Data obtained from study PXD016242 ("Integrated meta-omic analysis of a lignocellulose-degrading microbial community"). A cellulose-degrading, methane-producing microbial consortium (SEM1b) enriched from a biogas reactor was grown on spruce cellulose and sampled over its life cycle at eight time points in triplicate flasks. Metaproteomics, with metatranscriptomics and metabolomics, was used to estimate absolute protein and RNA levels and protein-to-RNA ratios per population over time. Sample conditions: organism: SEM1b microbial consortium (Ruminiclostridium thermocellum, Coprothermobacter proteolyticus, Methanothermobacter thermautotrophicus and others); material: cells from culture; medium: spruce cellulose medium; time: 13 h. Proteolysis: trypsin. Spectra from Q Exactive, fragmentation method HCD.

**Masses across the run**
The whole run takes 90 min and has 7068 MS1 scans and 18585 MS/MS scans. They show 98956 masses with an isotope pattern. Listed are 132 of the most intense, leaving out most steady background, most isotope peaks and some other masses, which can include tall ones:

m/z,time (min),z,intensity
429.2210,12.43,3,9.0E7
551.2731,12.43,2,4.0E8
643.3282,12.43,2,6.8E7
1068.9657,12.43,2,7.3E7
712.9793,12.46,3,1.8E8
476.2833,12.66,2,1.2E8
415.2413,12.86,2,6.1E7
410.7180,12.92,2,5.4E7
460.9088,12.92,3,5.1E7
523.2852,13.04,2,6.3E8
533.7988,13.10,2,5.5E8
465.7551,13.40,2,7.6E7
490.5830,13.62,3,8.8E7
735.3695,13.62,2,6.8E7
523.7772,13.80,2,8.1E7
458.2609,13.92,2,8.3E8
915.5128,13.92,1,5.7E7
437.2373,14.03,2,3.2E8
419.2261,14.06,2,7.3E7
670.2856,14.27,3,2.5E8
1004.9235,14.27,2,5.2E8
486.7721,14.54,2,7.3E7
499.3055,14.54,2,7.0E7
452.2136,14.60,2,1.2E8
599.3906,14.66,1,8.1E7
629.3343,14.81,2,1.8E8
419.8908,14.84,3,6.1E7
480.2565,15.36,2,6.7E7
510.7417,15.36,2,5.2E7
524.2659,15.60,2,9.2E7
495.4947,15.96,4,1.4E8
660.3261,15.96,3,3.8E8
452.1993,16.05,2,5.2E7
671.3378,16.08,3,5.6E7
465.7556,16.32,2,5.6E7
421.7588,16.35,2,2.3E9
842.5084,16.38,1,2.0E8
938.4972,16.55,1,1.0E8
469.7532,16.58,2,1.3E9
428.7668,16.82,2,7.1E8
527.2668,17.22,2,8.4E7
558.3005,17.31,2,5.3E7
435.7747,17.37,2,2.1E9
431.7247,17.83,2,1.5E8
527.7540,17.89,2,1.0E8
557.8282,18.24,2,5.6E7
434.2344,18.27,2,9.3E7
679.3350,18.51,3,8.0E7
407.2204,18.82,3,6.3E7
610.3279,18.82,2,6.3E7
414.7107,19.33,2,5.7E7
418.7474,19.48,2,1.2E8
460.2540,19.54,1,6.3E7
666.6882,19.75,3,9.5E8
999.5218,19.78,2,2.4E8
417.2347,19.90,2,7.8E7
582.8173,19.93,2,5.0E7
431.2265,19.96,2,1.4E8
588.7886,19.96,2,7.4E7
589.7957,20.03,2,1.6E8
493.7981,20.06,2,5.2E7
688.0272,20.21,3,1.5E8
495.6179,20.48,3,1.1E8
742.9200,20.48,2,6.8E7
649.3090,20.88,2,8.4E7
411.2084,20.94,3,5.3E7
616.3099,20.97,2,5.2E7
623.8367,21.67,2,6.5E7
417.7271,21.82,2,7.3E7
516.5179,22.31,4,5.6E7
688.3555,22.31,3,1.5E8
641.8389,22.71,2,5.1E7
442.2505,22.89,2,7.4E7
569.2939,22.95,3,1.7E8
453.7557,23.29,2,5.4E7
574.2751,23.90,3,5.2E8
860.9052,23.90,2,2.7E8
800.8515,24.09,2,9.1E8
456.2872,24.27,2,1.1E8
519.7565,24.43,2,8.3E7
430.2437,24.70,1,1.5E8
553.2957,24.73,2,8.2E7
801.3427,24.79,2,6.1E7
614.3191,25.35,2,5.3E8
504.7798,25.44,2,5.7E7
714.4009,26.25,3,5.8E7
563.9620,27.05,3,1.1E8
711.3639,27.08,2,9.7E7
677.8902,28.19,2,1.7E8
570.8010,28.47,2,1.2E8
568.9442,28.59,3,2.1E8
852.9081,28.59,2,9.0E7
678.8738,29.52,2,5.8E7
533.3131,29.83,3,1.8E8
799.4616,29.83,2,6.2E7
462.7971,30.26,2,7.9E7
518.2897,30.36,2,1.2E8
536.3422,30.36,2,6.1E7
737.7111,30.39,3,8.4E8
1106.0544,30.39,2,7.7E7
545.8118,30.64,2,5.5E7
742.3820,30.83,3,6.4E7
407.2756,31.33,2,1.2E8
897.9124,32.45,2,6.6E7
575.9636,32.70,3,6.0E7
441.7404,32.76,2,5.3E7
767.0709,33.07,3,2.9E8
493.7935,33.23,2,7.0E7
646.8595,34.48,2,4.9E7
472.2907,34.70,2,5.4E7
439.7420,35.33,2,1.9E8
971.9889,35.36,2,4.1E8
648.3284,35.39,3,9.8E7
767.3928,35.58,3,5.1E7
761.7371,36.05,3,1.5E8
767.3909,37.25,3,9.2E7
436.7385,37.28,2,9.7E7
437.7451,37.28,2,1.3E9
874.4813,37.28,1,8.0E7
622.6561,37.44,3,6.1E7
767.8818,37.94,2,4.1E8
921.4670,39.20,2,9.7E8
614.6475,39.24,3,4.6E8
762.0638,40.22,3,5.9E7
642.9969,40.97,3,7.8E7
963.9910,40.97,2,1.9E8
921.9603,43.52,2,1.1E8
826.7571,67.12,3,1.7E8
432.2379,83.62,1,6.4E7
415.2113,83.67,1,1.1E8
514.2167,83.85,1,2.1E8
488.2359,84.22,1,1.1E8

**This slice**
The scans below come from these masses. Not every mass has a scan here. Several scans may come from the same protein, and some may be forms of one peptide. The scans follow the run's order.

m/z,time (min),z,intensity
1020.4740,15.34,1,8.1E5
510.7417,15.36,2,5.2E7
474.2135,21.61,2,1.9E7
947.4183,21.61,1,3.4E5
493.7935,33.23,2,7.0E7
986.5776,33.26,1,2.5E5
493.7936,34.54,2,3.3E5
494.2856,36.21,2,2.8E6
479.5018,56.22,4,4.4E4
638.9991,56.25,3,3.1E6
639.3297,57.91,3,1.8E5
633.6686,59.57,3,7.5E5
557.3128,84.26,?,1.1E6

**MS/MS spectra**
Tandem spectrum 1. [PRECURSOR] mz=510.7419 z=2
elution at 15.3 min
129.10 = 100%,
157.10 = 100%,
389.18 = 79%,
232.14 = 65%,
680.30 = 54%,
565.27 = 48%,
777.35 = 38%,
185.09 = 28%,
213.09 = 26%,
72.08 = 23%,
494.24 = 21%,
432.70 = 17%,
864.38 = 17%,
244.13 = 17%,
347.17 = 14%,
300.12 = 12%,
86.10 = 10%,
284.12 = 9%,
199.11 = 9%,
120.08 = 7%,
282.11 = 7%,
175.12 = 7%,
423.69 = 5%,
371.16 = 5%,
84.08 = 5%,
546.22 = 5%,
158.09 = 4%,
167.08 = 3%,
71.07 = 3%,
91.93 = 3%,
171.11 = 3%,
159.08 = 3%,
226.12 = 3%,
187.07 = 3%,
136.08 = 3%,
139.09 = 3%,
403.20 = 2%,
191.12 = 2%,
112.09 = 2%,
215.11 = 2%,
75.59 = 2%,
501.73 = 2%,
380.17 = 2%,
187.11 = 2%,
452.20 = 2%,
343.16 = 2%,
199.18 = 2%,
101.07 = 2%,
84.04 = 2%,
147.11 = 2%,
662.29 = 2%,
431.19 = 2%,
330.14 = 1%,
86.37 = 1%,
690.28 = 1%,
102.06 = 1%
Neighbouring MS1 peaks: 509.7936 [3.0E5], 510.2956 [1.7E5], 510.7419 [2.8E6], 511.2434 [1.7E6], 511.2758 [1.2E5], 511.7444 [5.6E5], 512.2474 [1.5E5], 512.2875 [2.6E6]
Peak annotations: 175.12 (y_1+), 232.14 (y_2+), 347.17 (y_3+), 494.24 (y_4+), 565.27 (y_5+), 680.30 (y_6+), 777.35 (y_7+), 389.18 (y_7++), 864.38 (y_8+), 432.70 (y_8++), 157.10 (b_2+), 244.13 (b_3+), 158.09 (y_1-NH3+), 215.11 (y_2-NH3+), 330.14 (y_3-NH3+), 662.29 (y_6-H2O+), 380.17 (y_7-H2O++), 423.69 (y_8-H2O++), 139.09 (b_2-H2O+), 226.12 (b_3-H2O+), 129.10 (a_2+), 501.73 (p-H2O++), 159.08 (internal-DA-CO), 167.08 (internal-SP-H2O), 185.09 (internal-SP), 187.07 (internal-DA), 187.11 (internal-VS), 213.09 (internal-PD), 282.11 (internal-SPD-H2O), 284.12 (internal-PDA), 300.12 (internal-SPD), 371.16 (internal-SPDA), 431.19 (internal-PDAF), 546.22 (internal-PDAFD), 72.08 (V immonium), 112.09 (R-NH3 immonium), 120.08 (F immonium)
Best hit: GVSPDAFDGR
ID confidence: confident
Protein: Large ribosomal subunit protein uL5 (rplE, F4LSU7, Tepidanaerobacter acetatoxydans)

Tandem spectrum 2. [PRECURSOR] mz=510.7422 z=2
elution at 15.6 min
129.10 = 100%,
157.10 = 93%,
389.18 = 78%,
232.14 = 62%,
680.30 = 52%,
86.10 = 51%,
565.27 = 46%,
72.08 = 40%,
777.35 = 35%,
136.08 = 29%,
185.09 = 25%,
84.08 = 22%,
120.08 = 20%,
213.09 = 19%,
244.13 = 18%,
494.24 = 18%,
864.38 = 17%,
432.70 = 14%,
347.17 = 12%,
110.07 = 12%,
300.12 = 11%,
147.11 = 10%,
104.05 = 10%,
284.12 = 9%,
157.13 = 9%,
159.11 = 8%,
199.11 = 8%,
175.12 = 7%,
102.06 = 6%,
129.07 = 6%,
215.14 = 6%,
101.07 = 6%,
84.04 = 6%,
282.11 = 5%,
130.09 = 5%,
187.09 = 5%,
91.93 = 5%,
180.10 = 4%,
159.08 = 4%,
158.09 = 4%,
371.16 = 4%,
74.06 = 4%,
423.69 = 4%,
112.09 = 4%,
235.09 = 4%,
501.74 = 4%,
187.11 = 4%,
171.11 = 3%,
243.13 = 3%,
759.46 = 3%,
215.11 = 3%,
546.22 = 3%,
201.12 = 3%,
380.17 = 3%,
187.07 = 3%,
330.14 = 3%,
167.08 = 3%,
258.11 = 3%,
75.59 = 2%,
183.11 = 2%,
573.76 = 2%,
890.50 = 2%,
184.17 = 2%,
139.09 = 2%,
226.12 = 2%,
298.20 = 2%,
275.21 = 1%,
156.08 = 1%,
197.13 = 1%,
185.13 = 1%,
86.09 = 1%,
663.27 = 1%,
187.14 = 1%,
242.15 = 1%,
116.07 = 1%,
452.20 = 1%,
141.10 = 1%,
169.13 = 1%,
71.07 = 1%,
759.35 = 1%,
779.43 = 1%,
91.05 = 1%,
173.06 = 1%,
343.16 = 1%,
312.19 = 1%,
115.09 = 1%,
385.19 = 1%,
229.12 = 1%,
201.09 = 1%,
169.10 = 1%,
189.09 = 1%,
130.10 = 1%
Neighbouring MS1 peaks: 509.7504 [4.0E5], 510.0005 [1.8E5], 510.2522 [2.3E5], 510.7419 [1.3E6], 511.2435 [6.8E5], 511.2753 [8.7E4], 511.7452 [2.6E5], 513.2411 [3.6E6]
The same precursor as scan 1 and at about the same time. Recurring here: that scan's y_3+, y_4+, y_5+, y_6+, y_7+, y_7++, y_8+ and y_8++.
Peak annotations: 175.12 (y_1+), 232.14 (y_2+), 347.17 (y_3+), 494.24 (y_4+), 565.27 (y_5+), 680.30 (y_6+), 777.35 (y_7+), 389.18 (y_7++), 864.38 (y_8+), 432.70 (y_8++), 157.10 (b_2+), 244.13 (b_3+), 158.09 (y_1-NH3+), 215.11 (y_2-NH3+), 330.14 (y_3-NH3+), 663.27 (y_6-NH3+), 759.35 (y_7-H2O+), 380.17 (y_7-H2O++), 423.69 (y_8-H2O++), 139.09 (b_2-H2O+), 226.12 (b_3-H2O+), 129.10 (a_2+), 501.74 (p-H2O++), 159.08 (internal-DA-CO), 159.11 (internal-VS-CO), 167.08 (internal-SP-H2O), 169.10 (internal-VS-H2O), 173.06 (internal-DG), 185.09 (internal-SP), 187.07 (internal-DA), 187.11 (internal-VS), 213.09 (internal-PD), 282.11 (internal-SPD-H2O), 284.12 (internal-PDA), 300.12 (internal-SPD), 371.16 (internal-SPDA), 546.22 (internal-PDAFD), 72.08 (V immonium), 112.09 (R-NH3 immonium), 120.08 (F immonium)
Best hit: GVSPDAFDGR
ID confidence: confident
Protein: Large ribosomal subunit protein uL5 (rplE, F4LSU7, Tepidanaerobacter acetatoxydans)

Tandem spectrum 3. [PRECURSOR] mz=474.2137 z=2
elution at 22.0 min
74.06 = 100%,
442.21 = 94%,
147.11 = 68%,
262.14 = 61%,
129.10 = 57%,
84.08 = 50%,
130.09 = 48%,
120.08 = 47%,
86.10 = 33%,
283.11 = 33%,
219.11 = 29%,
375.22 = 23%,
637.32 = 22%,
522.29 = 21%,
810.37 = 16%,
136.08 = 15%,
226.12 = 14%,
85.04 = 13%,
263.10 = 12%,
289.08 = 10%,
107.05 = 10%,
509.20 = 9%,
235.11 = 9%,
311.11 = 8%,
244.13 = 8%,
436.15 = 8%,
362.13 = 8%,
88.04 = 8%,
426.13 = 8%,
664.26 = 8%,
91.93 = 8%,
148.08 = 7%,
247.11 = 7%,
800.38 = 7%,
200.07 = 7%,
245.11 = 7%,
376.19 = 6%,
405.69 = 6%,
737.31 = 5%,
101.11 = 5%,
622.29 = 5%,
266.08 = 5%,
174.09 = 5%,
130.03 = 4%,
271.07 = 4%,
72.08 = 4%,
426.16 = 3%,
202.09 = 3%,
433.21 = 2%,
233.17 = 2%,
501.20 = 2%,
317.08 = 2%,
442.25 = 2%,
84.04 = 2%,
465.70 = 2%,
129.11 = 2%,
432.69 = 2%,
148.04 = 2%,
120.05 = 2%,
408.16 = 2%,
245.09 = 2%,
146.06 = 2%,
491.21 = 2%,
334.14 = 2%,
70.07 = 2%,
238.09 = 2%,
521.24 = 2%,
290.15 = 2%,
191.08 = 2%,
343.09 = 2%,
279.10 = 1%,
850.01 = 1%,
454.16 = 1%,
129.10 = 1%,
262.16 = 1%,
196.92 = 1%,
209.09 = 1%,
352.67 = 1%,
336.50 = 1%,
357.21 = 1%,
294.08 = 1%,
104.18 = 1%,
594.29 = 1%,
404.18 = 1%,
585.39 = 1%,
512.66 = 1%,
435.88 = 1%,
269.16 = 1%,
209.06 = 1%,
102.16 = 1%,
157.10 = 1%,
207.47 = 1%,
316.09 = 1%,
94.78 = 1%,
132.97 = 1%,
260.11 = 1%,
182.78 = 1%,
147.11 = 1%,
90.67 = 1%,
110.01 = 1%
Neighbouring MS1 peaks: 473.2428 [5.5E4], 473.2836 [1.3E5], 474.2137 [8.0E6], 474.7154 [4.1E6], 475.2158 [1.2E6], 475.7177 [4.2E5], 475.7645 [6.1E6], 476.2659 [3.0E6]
Peak annotations: 147.11 (y_1+), 262.14 (y_2+), 375.22 (y_3+), 522.29 (y_4+), 637.32 (y_5+), 800.38 (y_6+), 311.11 (b_2+), 426.13 (b_3+), 129.10 (y_1-H2O+), 130.09 (y_1-NH3+), 244.13 (y_2-H2O+), 245.11 (y_2-NH3+), 357.21 (y_3-H2O+), 247.11 (b_2-CH4SO+), 362.13 (b_3-CH4SO+), 509.20 (b_4-CH4SO+), 622.29 (b_5-CH4SO+), 737.31 (b_6-CH4SO+), 120.05 (a_1+), 283.11 (a_2+), 442.21 (p-CH4SO++), 465.70 (p-NH3++), 235.11 (internal-DF-CO), 263.10 (internal-DF), 279.10 (internal-YD), 376.19 (internal-DFL), 491.21 (internal-DFLD), 84.08 (K-NH3 immonium), 86.10 (L/I immonium), 88.04 (D immonium), 101.11 (K immonium), 120.08 (F immonium), 136.08 (Y immonium)
Best hit: M(ox)YDFLDK
ID confidence: confident
Protein: Large ribosomal subunit protein uL5 (rplE, F4LSU7, Tepidanaerobacter acetatoxydans)

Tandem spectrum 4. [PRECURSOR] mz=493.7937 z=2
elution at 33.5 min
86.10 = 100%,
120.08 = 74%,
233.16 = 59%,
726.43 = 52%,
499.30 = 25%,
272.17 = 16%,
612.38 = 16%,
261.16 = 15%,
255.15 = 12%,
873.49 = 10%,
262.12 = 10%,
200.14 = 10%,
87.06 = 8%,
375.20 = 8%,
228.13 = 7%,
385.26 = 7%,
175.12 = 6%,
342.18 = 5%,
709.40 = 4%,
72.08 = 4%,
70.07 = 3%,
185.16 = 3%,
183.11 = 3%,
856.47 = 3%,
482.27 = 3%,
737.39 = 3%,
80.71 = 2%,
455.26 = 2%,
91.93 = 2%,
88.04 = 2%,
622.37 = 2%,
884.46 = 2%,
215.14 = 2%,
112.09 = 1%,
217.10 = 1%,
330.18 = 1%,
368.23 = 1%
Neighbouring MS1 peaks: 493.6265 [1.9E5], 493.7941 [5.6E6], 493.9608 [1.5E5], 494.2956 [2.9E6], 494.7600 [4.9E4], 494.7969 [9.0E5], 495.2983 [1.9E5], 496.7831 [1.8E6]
Peak annotations: 175.12 (y_1+), 272.17 (y_2+), 385.26 (y_3+), 499.30 (y_4+), 612.38 (y_5+), 726.43 (y_6+), 873.49 (y_7+), 261.16 (b_2+), 375.20 (b_3+), 255.15 (y_2-NH3+), 368.23 (y_3-NH3+), 482.27 (y_4-NH3+), 709.40 (y_6-NH3+), 856.47 (y_7-NH3+), 233.16 (a_2+), 200.14 (internal-NI-CO), 228.13 (internal-NI), 262.12 (internal-FN), 342.18 (internal-NIN), 455.26 (internal-NINL), 70.07 (P immonium), 86.10 (L/I immonium), 87.06 (N immonium), 112.09 (R-NH3 immonium), 120.08 (F immonium)
Best hit: LFNINLPR
ID confidence: confident
Protein: Large ribosomal subunit protein uL5 (rplE, F4LSU7, Tepidanaerobacter acetatoxydans)

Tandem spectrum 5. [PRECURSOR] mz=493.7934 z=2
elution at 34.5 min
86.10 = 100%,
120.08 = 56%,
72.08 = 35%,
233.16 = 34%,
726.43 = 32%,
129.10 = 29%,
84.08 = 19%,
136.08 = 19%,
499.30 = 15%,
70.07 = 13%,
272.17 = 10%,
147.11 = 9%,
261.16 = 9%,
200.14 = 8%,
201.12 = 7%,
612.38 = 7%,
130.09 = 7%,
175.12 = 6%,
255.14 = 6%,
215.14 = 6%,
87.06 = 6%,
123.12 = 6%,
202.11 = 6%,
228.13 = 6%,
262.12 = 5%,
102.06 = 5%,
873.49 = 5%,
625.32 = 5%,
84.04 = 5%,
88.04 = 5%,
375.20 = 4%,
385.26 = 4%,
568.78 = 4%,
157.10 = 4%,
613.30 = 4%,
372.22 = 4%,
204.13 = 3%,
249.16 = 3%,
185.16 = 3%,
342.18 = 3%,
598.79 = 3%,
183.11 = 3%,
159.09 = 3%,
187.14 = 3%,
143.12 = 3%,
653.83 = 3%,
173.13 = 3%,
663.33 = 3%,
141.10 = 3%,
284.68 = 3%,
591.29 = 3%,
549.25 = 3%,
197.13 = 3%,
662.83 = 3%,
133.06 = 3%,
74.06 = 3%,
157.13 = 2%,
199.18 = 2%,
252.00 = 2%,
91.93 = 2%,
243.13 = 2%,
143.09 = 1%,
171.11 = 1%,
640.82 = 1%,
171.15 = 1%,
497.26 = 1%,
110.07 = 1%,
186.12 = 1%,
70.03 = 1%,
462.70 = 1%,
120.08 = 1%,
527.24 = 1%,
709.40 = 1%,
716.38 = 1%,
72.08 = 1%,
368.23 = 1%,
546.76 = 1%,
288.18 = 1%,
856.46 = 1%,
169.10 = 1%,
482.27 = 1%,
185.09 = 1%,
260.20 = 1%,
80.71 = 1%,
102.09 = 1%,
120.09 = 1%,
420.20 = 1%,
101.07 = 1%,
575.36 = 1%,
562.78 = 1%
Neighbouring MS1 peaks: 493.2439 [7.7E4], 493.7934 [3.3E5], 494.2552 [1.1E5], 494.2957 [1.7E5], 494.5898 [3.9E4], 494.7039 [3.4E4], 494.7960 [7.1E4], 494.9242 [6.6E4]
The same precursor as scan 4. Recurring here: that scan's b_3+, y_1+, y_2+, y_3+, y_4+, y_5+, y_6+ and y_7+.
Peak annotations: 175.12 (y_1+), 272.17 (y_2+), 385.26 (y_3+), 499.30 (y_4+), 612.38 (y_5+), 726.43 (y_6+), 873.49 (y_7+), 261.16 (b_2+), 375.20 (b_3+), 255.14 (y_2-NH3+), 368.23 (y_3-NH3+), 482.27 (y_4-NH3+), 709.40 (y_6-NH3+), 856.46 (y_7-NH3+), 233.16 (a_2+), 200.14 (internal-NI-CO), 228.13 (internal-NI), 262.12 (internal-FN), 342.18 (internal-NIN), 70.07 (P immonium), 86.10 (L/I immonium), 87.06 (N immonium), 120.08 (F immonium)
Best hit: LFNINLPR
ID confidence: confident
Protein: Large ribosomal subunit protein uL5 (rplE, F4LSU7, Tepidanaerobacter acetatoxydans)

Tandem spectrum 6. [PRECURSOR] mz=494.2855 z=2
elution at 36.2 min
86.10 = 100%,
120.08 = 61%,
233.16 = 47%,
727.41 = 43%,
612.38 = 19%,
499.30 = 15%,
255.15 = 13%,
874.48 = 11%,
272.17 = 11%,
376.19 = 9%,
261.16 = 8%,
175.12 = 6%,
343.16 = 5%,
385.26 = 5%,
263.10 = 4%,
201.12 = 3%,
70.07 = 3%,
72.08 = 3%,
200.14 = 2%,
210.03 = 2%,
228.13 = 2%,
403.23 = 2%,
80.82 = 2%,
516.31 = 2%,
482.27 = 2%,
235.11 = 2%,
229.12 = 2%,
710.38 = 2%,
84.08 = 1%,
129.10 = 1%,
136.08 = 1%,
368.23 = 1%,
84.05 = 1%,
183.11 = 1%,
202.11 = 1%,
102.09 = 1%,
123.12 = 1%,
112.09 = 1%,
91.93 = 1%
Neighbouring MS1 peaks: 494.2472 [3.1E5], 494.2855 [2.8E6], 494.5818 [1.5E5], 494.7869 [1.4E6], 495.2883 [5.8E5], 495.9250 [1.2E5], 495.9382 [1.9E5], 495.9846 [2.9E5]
Compared with scan 4, this peptide measures about 0.98 Da heavier. Shared peaks include scan 4's b_2+, y_1+, y_2+, y_3+, y_4+ and y_5+. Shifted by that mass: scan 4's b_3+ to 376.19, y_6+ to 727.41, y_7+ to 874.48.
Peak annotations: 175.12 (y_1+), 272.17 (y_2+), 385.26 (y_3+), 499.30 (y_4+), 612.38 (y_5+), 727.41 (y_6+), 874.48 (y_7+), 261.16 (b_2+), 376.19 (b_3+), 255.15 (y_2-NH3+), 368.23 (y_3-NH3+), 482.27 (y_4-NH3+), 710.38 (y_6-NH3+), 233.16 (a_2+), 200.14 (internal-IN-CO), 201.12 (internal-N(deam)I-CO), 228.13 (internal-IN), 229.12 (internal-N(deam)I), 235.11 (internal-FN(deam)-CO), 263.10 (internal-FN(deam)), 343.16 (internal-N(deam)IN), 70.07 (P immonium), 86.10 (L/I immonium), 112.09 (R-NH3 immonium), 120.08 (F immonium)
Best hit: LFN(deam)INLPR
ID confidence: confident
Protein: Large ribosomal subunit protein uL5 (rplE, F4LSU7, Tepidanaerobacter acetatoxydans)

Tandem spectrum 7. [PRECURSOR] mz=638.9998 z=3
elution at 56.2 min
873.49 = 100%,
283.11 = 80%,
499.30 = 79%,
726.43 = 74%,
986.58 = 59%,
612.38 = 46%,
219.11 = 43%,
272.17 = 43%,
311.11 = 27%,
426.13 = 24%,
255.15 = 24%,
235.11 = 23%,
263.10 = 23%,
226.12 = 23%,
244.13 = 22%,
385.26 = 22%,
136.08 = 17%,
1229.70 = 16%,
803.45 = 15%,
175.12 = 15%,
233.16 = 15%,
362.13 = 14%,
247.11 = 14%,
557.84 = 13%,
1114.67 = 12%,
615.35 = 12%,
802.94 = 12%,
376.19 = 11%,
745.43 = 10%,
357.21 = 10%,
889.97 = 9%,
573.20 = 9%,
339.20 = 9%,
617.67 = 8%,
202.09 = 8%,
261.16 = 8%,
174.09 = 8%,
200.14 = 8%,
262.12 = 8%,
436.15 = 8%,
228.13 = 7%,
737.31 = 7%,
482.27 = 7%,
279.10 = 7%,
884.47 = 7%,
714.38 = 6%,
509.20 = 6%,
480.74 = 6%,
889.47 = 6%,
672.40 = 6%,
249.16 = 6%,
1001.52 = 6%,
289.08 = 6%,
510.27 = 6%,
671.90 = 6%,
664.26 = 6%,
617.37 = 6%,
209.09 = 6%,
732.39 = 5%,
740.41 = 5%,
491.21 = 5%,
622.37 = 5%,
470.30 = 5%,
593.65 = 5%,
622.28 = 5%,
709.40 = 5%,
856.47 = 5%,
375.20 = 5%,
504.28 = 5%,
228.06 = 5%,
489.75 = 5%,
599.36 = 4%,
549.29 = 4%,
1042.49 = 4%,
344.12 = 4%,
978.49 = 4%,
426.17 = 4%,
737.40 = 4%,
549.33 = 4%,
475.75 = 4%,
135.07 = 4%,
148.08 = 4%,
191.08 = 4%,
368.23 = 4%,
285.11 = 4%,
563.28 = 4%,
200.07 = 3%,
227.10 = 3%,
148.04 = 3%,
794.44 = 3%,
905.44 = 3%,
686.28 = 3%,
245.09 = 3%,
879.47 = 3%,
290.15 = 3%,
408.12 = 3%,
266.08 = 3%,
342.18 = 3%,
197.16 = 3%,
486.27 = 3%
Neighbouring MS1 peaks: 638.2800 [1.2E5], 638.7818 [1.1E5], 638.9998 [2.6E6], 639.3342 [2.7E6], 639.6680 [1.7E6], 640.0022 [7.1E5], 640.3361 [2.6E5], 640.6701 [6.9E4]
Against scan 3, this peptide measures about 967.56 Da heavier. The peaks in common include that scan's b_2+ and b_3+. Shifted by that mass: scan 3's y_1+ to 1114.67 (y_9+ here), y_2+ to 1229.70 (y_10+ here).
Peak annotations: 175.12 (y_1+), 272.17 (y_2+), 385.26 (y_3+), 499.30 (y_4+), 612.38 (y_5+), 726.43 (y_6+), 873.49 (y_7+), 986.58 (y_8+), 1114.67 (y_9+), 557.84 (y_9++), 1229.70 (y_10+), 615.35 (y_10++), 671.90 (y_11++), 745.43 (y_12++), 802.94 (y_13++), 884.47 (y_14++), 311.11 (b_2+), 426.13 (b_3+), 573.20 (b_4+), 686.28 (b_5+), 1042.49 (b_8+), 255.15 (y_2-NH3+), 368.23 (y_3-NH3+), 482.27 (y_4-NH3+), 709.40 (y_6-NH3+), 856.47 (y_7-NH3+), 549.33 (y_9-NH3++), 794.44 (y_13-NH3++), 247.11 (b_2-CH4SO+), 362.13 (b_3-CH4SO+), 408.12 (b_3-H2O+), 509.20 (b_4-CH4SO+), 622.28 (b_5-CH4SO+), 737.31 (b_6-CH4SO+), 978.49 (b_8-CH4SO+), 283.11 (a_2+), 617.67 (p-CH4SO+++), 200.14 (internal-NI-CO), 228.13 (internal-NI), 233.16 (internal-FL-CO), 235.11 (internal-DF-CO), 244.13 (internal-DK), 261.16 (internal-FL), 262.12 (internal-FN), 263.10 (internal-DF), 279.10 (internal-YD), 342.18 (internal-NIN), 357.21 (internal-LDK), 375.20 (internal-LFN), 376.19 (internal-DFL), 426.17 (internal-YDF), 470.30 (internal-LDKL), 491.21 (internal-DFLD), 504.28 (internal-FLDK), 136.08 (Y immonium), 672.40 (y_11++ iso1), 803.45 (y_13++ iso1)
Best hit: M(ox)YDFLDKLFNINLPR
ID confidence: confident
Protein: Large ribosomal subunit protein uL5 (rplE, F4LSU7, Tepidanaerobacter acetatoxydans)

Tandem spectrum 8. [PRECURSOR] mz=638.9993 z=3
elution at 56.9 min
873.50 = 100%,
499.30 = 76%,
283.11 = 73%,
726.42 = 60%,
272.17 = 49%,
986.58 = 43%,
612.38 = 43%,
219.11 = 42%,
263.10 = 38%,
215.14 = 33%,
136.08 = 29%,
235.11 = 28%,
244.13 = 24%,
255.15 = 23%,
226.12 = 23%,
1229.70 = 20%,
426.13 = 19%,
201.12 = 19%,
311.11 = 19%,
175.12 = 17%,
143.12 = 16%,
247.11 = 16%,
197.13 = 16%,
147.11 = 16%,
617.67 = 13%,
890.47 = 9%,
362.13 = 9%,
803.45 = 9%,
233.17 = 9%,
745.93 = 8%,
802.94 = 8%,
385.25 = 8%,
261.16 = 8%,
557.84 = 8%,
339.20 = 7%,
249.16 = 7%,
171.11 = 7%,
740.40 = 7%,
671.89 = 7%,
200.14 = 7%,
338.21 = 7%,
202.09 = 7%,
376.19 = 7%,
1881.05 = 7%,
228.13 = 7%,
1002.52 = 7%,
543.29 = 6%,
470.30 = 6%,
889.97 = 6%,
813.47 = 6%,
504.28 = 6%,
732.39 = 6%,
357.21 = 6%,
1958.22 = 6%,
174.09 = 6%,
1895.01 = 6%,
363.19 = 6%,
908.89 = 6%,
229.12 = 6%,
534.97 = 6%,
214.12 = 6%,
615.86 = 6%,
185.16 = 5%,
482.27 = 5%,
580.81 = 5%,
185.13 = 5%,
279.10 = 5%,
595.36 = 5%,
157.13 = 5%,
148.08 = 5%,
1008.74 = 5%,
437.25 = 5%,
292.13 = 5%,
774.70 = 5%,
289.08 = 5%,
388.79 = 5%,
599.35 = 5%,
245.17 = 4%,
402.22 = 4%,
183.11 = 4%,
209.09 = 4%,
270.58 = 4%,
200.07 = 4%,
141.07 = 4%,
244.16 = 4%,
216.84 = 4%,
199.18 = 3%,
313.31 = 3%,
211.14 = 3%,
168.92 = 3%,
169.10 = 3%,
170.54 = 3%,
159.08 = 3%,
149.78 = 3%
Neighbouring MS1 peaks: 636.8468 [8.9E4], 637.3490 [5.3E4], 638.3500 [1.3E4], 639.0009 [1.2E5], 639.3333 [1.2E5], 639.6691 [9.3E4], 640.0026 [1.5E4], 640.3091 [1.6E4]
Same precursor as scan 7. Recurring here: that scan's y_5+, y_6+, y_7+, y_8+, y_9++, y_10+, y_11++ and y_13++.
Peak annotations: 175.12 (y_1+), 272.17 (y_2+), 385.25 (y_3+), 499.30 (y_4+), 612.38 (y_5+), 726.42 (y_6+), 873.50 (y_7+), 437.25 (y_7++), 986.58 (y_8+), 557.84 (y_9++), 1229.70 (y_10+), 671.89 (y_11++), 802.94 (y_13++), 311.11 (b_2+), 426.13 (b_3+), 255.15 (y_2-NH3+), 482.27 (y_4-NH3+), 595.36 (y_5-NH3+), 247.11 (b_2-CH4SO+), 362.13 (b_3-CH4SO+), 283.11 (a_2+), 617.67 (p-CH4SO+++), 200.14 (internal-NI-CO), 201.12 (internal-LD-CO), 211.14 (internal-LP), 228.13 (internal-NI), 229.12 (internal-LD), 233.17 (internal-FL-CO), 235.11 (internal-DF-CO), 244.13 (internal-DK), 261.16 (internal-FL), 263.10 (internal-DF), 279.10 (internal-YD), 357.21 (internal-LDK), 376.19 (internal-DFL), 470.30 (internal-LDKL), 504.28 (internal-FLDK), 136.08 (Y immonium), 803.45 (y_13++ iso1)
Best hit: M(ox)YDFLDKLFNINLPR
ID confidence: confident
Protein: Large ribosomal subunit protein uL5 (rplE, F4LSU7, Tepidanaerobacter acetatoxydans)

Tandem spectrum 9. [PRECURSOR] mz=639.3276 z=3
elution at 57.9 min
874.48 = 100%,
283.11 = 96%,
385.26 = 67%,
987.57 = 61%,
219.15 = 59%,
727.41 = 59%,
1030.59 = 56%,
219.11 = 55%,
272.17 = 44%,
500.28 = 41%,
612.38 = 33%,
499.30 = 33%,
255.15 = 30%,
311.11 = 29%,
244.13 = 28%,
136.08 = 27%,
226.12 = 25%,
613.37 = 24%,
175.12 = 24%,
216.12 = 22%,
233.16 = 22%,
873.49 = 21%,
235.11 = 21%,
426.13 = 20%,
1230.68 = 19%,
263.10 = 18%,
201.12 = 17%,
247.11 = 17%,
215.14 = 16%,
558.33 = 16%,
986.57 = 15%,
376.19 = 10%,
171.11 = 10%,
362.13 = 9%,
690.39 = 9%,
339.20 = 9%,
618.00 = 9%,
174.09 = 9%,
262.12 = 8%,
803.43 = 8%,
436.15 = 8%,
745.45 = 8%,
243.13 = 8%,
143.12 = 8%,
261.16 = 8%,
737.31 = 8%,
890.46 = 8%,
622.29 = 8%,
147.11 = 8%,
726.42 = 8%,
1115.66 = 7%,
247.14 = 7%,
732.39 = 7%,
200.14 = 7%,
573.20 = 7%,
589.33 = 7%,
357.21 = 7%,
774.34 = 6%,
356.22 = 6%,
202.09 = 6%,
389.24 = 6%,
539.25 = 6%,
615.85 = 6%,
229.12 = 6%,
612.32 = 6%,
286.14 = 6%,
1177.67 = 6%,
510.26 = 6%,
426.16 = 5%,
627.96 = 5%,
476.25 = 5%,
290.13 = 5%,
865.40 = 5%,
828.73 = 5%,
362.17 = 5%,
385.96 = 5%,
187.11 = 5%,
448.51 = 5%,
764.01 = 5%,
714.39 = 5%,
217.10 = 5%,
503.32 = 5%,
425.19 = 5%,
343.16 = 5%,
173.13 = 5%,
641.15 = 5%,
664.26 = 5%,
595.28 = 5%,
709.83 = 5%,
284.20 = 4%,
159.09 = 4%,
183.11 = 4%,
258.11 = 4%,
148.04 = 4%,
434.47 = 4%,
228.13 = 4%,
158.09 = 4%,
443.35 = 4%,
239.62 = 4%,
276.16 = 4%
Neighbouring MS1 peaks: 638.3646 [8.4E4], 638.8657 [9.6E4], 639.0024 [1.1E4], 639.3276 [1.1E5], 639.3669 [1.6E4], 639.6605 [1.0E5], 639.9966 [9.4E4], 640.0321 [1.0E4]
Against scan 7, the neutral mass is about 0.98 Da heavier. The peaks in common include scan 7's b_2+, b_3+, b_4+, y_1+, y_2+ and y_3+. Shifted by that mass: that scan's y_4+ to 500.28, y_5+ to 613.37, y_6+ to 727.41, y_7+ to 874.48, y_8+ to 987.57.
Peak annotations: 175.12 (y_1+), 272.17 (y_2+), 385.26 (y_3+), 500.28 (y_4+), 613.37 (y_5+), 727.41 (y_6+), 874.48 (y_7+), 987.57 (y_8+), 1115.66 (y_9+), 558.33 (y_9++), 1230.68 (y_10+), 615.85 (y_10++), 803.43 (y_13++), 311.11 (b_2+), 426.13 (b_3+), 573.20 (b_4+), 595.28 (b_9++), 158.09 (y_1-NH3+), 255.15 (y_2-NH3+), 247.11 (b_2-CH4SO+), 362.13 (b_3-CH4SO+), 622.29 (b_5-CH4SO+), 737.31 (b_6-CH4SO+), 283.11 (a_2+), 200.14 (internal-NI-CO), 201.12 (internal-LD-CO), 228.13 (internal-NI), 229.12 (internal-LD), 233.16 (internal-FL-CO), 235.11 (internal-DF-CO), 244.13 (internal-DK), 261.16 (internal-FL), 262.12 (internal-FN), 263.10 (internal-DF), 343.16 (internal-NIN(deam)), 357.21 (internal-LDK), 376.19 (internal-DFL), 426.16 (internal-YDF), 539.25 (internal-YDFL), 136.08 (Y immonium)
Best hit: M(ox)YDFLDKLFNIN(deam)LPR
ID confidence: tentative
Not ruled out: M(ox)YDFLDKLFN(deam)INLPR, doubtful
Protein: Large ribosomal subunit protein uL5 (rplE, F4LSU7, Tepidanaerobacter acetatoxydans)

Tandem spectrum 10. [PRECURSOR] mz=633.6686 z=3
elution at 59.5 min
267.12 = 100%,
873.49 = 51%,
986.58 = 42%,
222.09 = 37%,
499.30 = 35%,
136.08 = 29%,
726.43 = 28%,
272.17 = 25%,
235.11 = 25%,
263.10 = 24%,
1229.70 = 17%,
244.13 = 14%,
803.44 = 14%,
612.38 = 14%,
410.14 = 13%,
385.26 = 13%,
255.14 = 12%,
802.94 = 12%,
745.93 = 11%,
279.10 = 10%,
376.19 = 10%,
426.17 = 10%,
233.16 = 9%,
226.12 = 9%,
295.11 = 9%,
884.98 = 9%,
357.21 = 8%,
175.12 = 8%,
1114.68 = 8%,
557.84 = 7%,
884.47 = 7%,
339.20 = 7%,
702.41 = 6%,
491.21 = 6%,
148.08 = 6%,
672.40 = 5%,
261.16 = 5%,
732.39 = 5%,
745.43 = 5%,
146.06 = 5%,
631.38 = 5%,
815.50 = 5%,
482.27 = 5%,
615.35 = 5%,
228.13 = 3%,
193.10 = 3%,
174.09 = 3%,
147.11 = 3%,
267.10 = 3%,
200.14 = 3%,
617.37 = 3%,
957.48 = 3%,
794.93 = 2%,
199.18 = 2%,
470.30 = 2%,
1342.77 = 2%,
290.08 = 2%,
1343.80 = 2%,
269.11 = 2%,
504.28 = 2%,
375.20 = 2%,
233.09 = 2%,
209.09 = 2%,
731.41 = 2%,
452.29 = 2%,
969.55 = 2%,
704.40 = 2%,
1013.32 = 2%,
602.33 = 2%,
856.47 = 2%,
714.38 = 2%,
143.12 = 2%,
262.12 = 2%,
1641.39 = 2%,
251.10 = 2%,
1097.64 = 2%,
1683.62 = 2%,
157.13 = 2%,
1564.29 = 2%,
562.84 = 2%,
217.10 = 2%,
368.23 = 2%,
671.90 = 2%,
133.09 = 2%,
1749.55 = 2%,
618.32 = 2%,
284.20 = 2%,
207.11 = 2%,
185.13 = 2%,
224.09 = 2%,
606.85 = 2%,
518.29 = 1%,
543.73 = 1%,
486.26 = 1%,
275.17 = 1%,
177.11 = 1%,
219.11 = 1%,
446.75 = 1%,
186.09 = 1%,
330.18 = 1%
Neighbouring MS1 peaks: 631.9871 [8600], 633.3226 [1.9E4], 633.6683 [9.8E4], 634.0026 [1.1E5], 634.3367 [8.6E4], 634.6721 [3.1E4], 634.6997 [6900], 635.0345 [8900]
Relative to scan 8, the neutral mass is about 15.99 Da lighter. Shared peaks include scan 8's y_5+, y_6+, y_7+, y_8+, y_9++, y_10+, y_11++ and y_13++. Moved by the same mass: that scan's b_2+ to 295.11, b_3+ to 410.14.
Peak annotations: 175.12 (y_1+), 272.17 (y_2+), 385.26 (y_3+), 499.30 (y_4+), 612.38 (y_5+), 726.43 (y_6+), 873.49 (y_7+), 986.58 (y_8+), 1114.68 (y_9+), 557.84 (y_9++), 1229.70 (y_10+), 615.35 (y_10++), 1342.77 (y_11+), 671.90 (y_11++), 745.43 (y_12++), 802.94 (y_13++), 884.47 (y_14++), 295.11 (b_2+), 410.14 (b_3+), 255.14 (y_2-NH3+), 368.23 (y_3-NH3+), 482.27 (y_4-NH3+), 856.47 (y_7-NH3+), 969.55 (y_8-NH3+), 1097.64 (y_9-NH3+), 606.85 (y_10-NH3++), 267.12 (a_2+), 200.14 (internal-NI-CO), 228.13 (internal-NI), 233.16 (internal-FL-CO), 235.11 (internal-DF-CO), 244.13 (internal-DK), 251.10 (internal-YD-CO), 261.16 (internal-FL), 262.12 (internal-FN), 263.10 (internal-DF), 279.10 (internal-YD), 357.21 (internal-LDK), 375.20 (internal-LFN), 376.19 (internal-DFL), 426.17 (internal-YDF), 470.30 (internal-LDKL), 491.21 (internal-DFLD), 504.28 (internal-FLDK), 136.08 (Y immonium), 803.44 (y_13++ iso1), 884.98 (y_14++ iso1)
Best hit: MYDFLDKLFNINLPR
ID confidence: confident
Protein: Large ribosomal subunit protein uL5 (rplE, F4LSU7, Tepidanaerobacter acetatoxydans)

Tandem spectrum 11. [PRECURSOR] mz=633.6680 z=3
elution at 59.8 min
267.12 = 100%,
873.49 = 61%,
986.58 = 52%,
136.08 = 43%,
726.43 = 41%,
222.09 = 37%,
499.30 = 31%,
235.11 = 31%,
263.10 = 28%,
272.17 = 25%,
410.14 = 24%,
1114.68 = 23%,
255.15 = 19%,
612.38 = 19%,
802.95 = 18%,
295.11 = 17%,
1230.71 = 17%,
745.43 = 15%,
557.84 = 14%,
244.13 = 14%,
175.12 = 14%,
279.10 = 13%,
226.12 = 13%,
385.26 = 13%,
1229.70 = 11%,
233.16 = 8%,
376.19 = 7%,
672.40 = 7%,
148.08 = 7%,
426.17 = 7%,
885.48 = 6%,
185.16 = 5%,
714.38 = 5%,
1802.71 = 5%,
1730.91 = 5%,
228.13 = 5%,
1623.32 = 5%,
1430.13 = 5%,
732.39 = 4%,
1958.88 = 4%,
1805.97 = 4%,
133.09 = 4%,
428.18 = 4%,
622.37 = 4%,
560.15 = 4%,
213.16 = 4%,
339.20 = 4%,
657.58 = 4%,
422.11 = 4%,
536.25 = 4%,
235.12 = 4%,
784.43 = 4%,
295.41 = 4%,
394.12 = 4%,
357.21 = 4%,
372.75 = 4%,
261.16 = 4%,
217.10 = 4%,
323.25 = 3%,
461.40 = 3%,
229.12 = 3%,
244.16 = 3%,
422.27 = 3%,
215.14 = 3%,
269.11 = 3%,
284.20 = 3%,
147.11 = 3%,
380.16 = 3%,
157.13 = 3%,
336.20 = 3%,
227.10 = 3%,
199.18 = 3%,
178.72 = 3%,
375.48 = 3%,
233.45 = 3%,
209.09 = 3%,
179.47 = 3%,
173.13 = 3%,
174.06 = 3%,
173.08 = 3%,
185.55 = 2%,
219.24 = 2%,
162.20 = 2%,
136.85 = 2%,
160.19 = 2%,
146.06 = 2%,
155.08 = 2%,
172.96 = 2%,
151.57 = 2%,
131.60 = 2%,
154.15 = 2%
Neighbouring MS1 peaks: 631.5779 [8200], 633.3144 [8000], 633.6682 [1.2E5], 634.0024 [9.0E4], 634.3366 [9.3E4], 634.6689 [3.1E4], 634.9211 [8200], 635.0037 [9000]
Same precursor as scan 10 and at about the same time. Recurring here: scan 10's y_6+, y_7+, y_8+, y_9+, y_9++, y_10+, y_12++ and y_13++.
Peak annotations: 175.12 (y_1+), 272.17 (y_2+), 385.26 (y_3+), 499.30 (y_4+), 612.38 (y_5+), 726.43 (y_6+), 873.49 (y_7+), 986.58 (y_8+), 1114.68 (y_9+), 557.84 (y_9++), 1229.70 (y_10+), 745.43 (y_12++), 802.95 (y_13++), 295.11 (b_2+), 410.14 (b_3+), 255.15 (y_2-NH3+), 267.12 (a_2+), 228.13 (internal-NI), 229.12 (internal-LD), 233.16 (internal-FL-CO), 235.11 (internal-DF-CO), 244.13 (internal-DK), 261.16 (internal-FL), 263.10 (internal-DF), 279.10 (internal-YD), 357.21 (internal-LDK), 376.19 (internal-DFL), 426.17 (internal-YDF), 136.08 (Y immonium)
Best hit: MYDFLDKLFNINLPR
ID confidence: confident
Protein: Large ribosomal subunit protein uL5 (rplE, F4LSU7, Tepidanaerobacter acetatoxydans)

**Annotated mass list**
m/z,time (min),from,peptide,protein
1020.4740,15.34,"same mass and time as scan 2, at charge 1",GVSPDAFDGR,rplE
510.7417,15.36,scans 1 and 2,GVSPDAFDGR,rplE
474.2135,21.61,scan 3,M(ox)YDFLDK,rplE
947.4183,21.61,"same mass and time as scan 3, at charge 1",M(ox)YDFLDK,rplE
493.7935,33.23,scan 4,LFNINLPR,rplE
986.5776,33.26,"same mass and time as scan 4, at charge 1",LFNINLPR,rplE
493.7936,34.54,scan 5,LFNINLPR,rplE
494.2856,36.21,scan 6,LFN(deam)INLPR,rplE
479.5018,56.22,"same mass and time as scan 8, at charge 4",M(ox)YDFLDKLFNINLPR,rplE
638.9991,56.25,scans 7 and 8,M(ox)YDFLDKLFNINLPR,rplE
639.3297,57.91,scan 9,M(ox)YDFLDKLFNIN(deam)LPR (site uncertain),rplE
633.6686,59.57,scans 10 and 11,MYDFLDKLFNINLPR,rplE
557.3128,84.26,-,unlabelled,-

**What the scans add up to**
- Scans 1, 2, 3, 4, 5, 6, 7, 8, 9, 10 and 11: 4 peptides of Large ribosomal subunit protein uL5 (rplE, F4LSU7, Tepidanaerobacter acetatoxydans). These scans cover residues 96-110 and 116-125 of its 178 residues.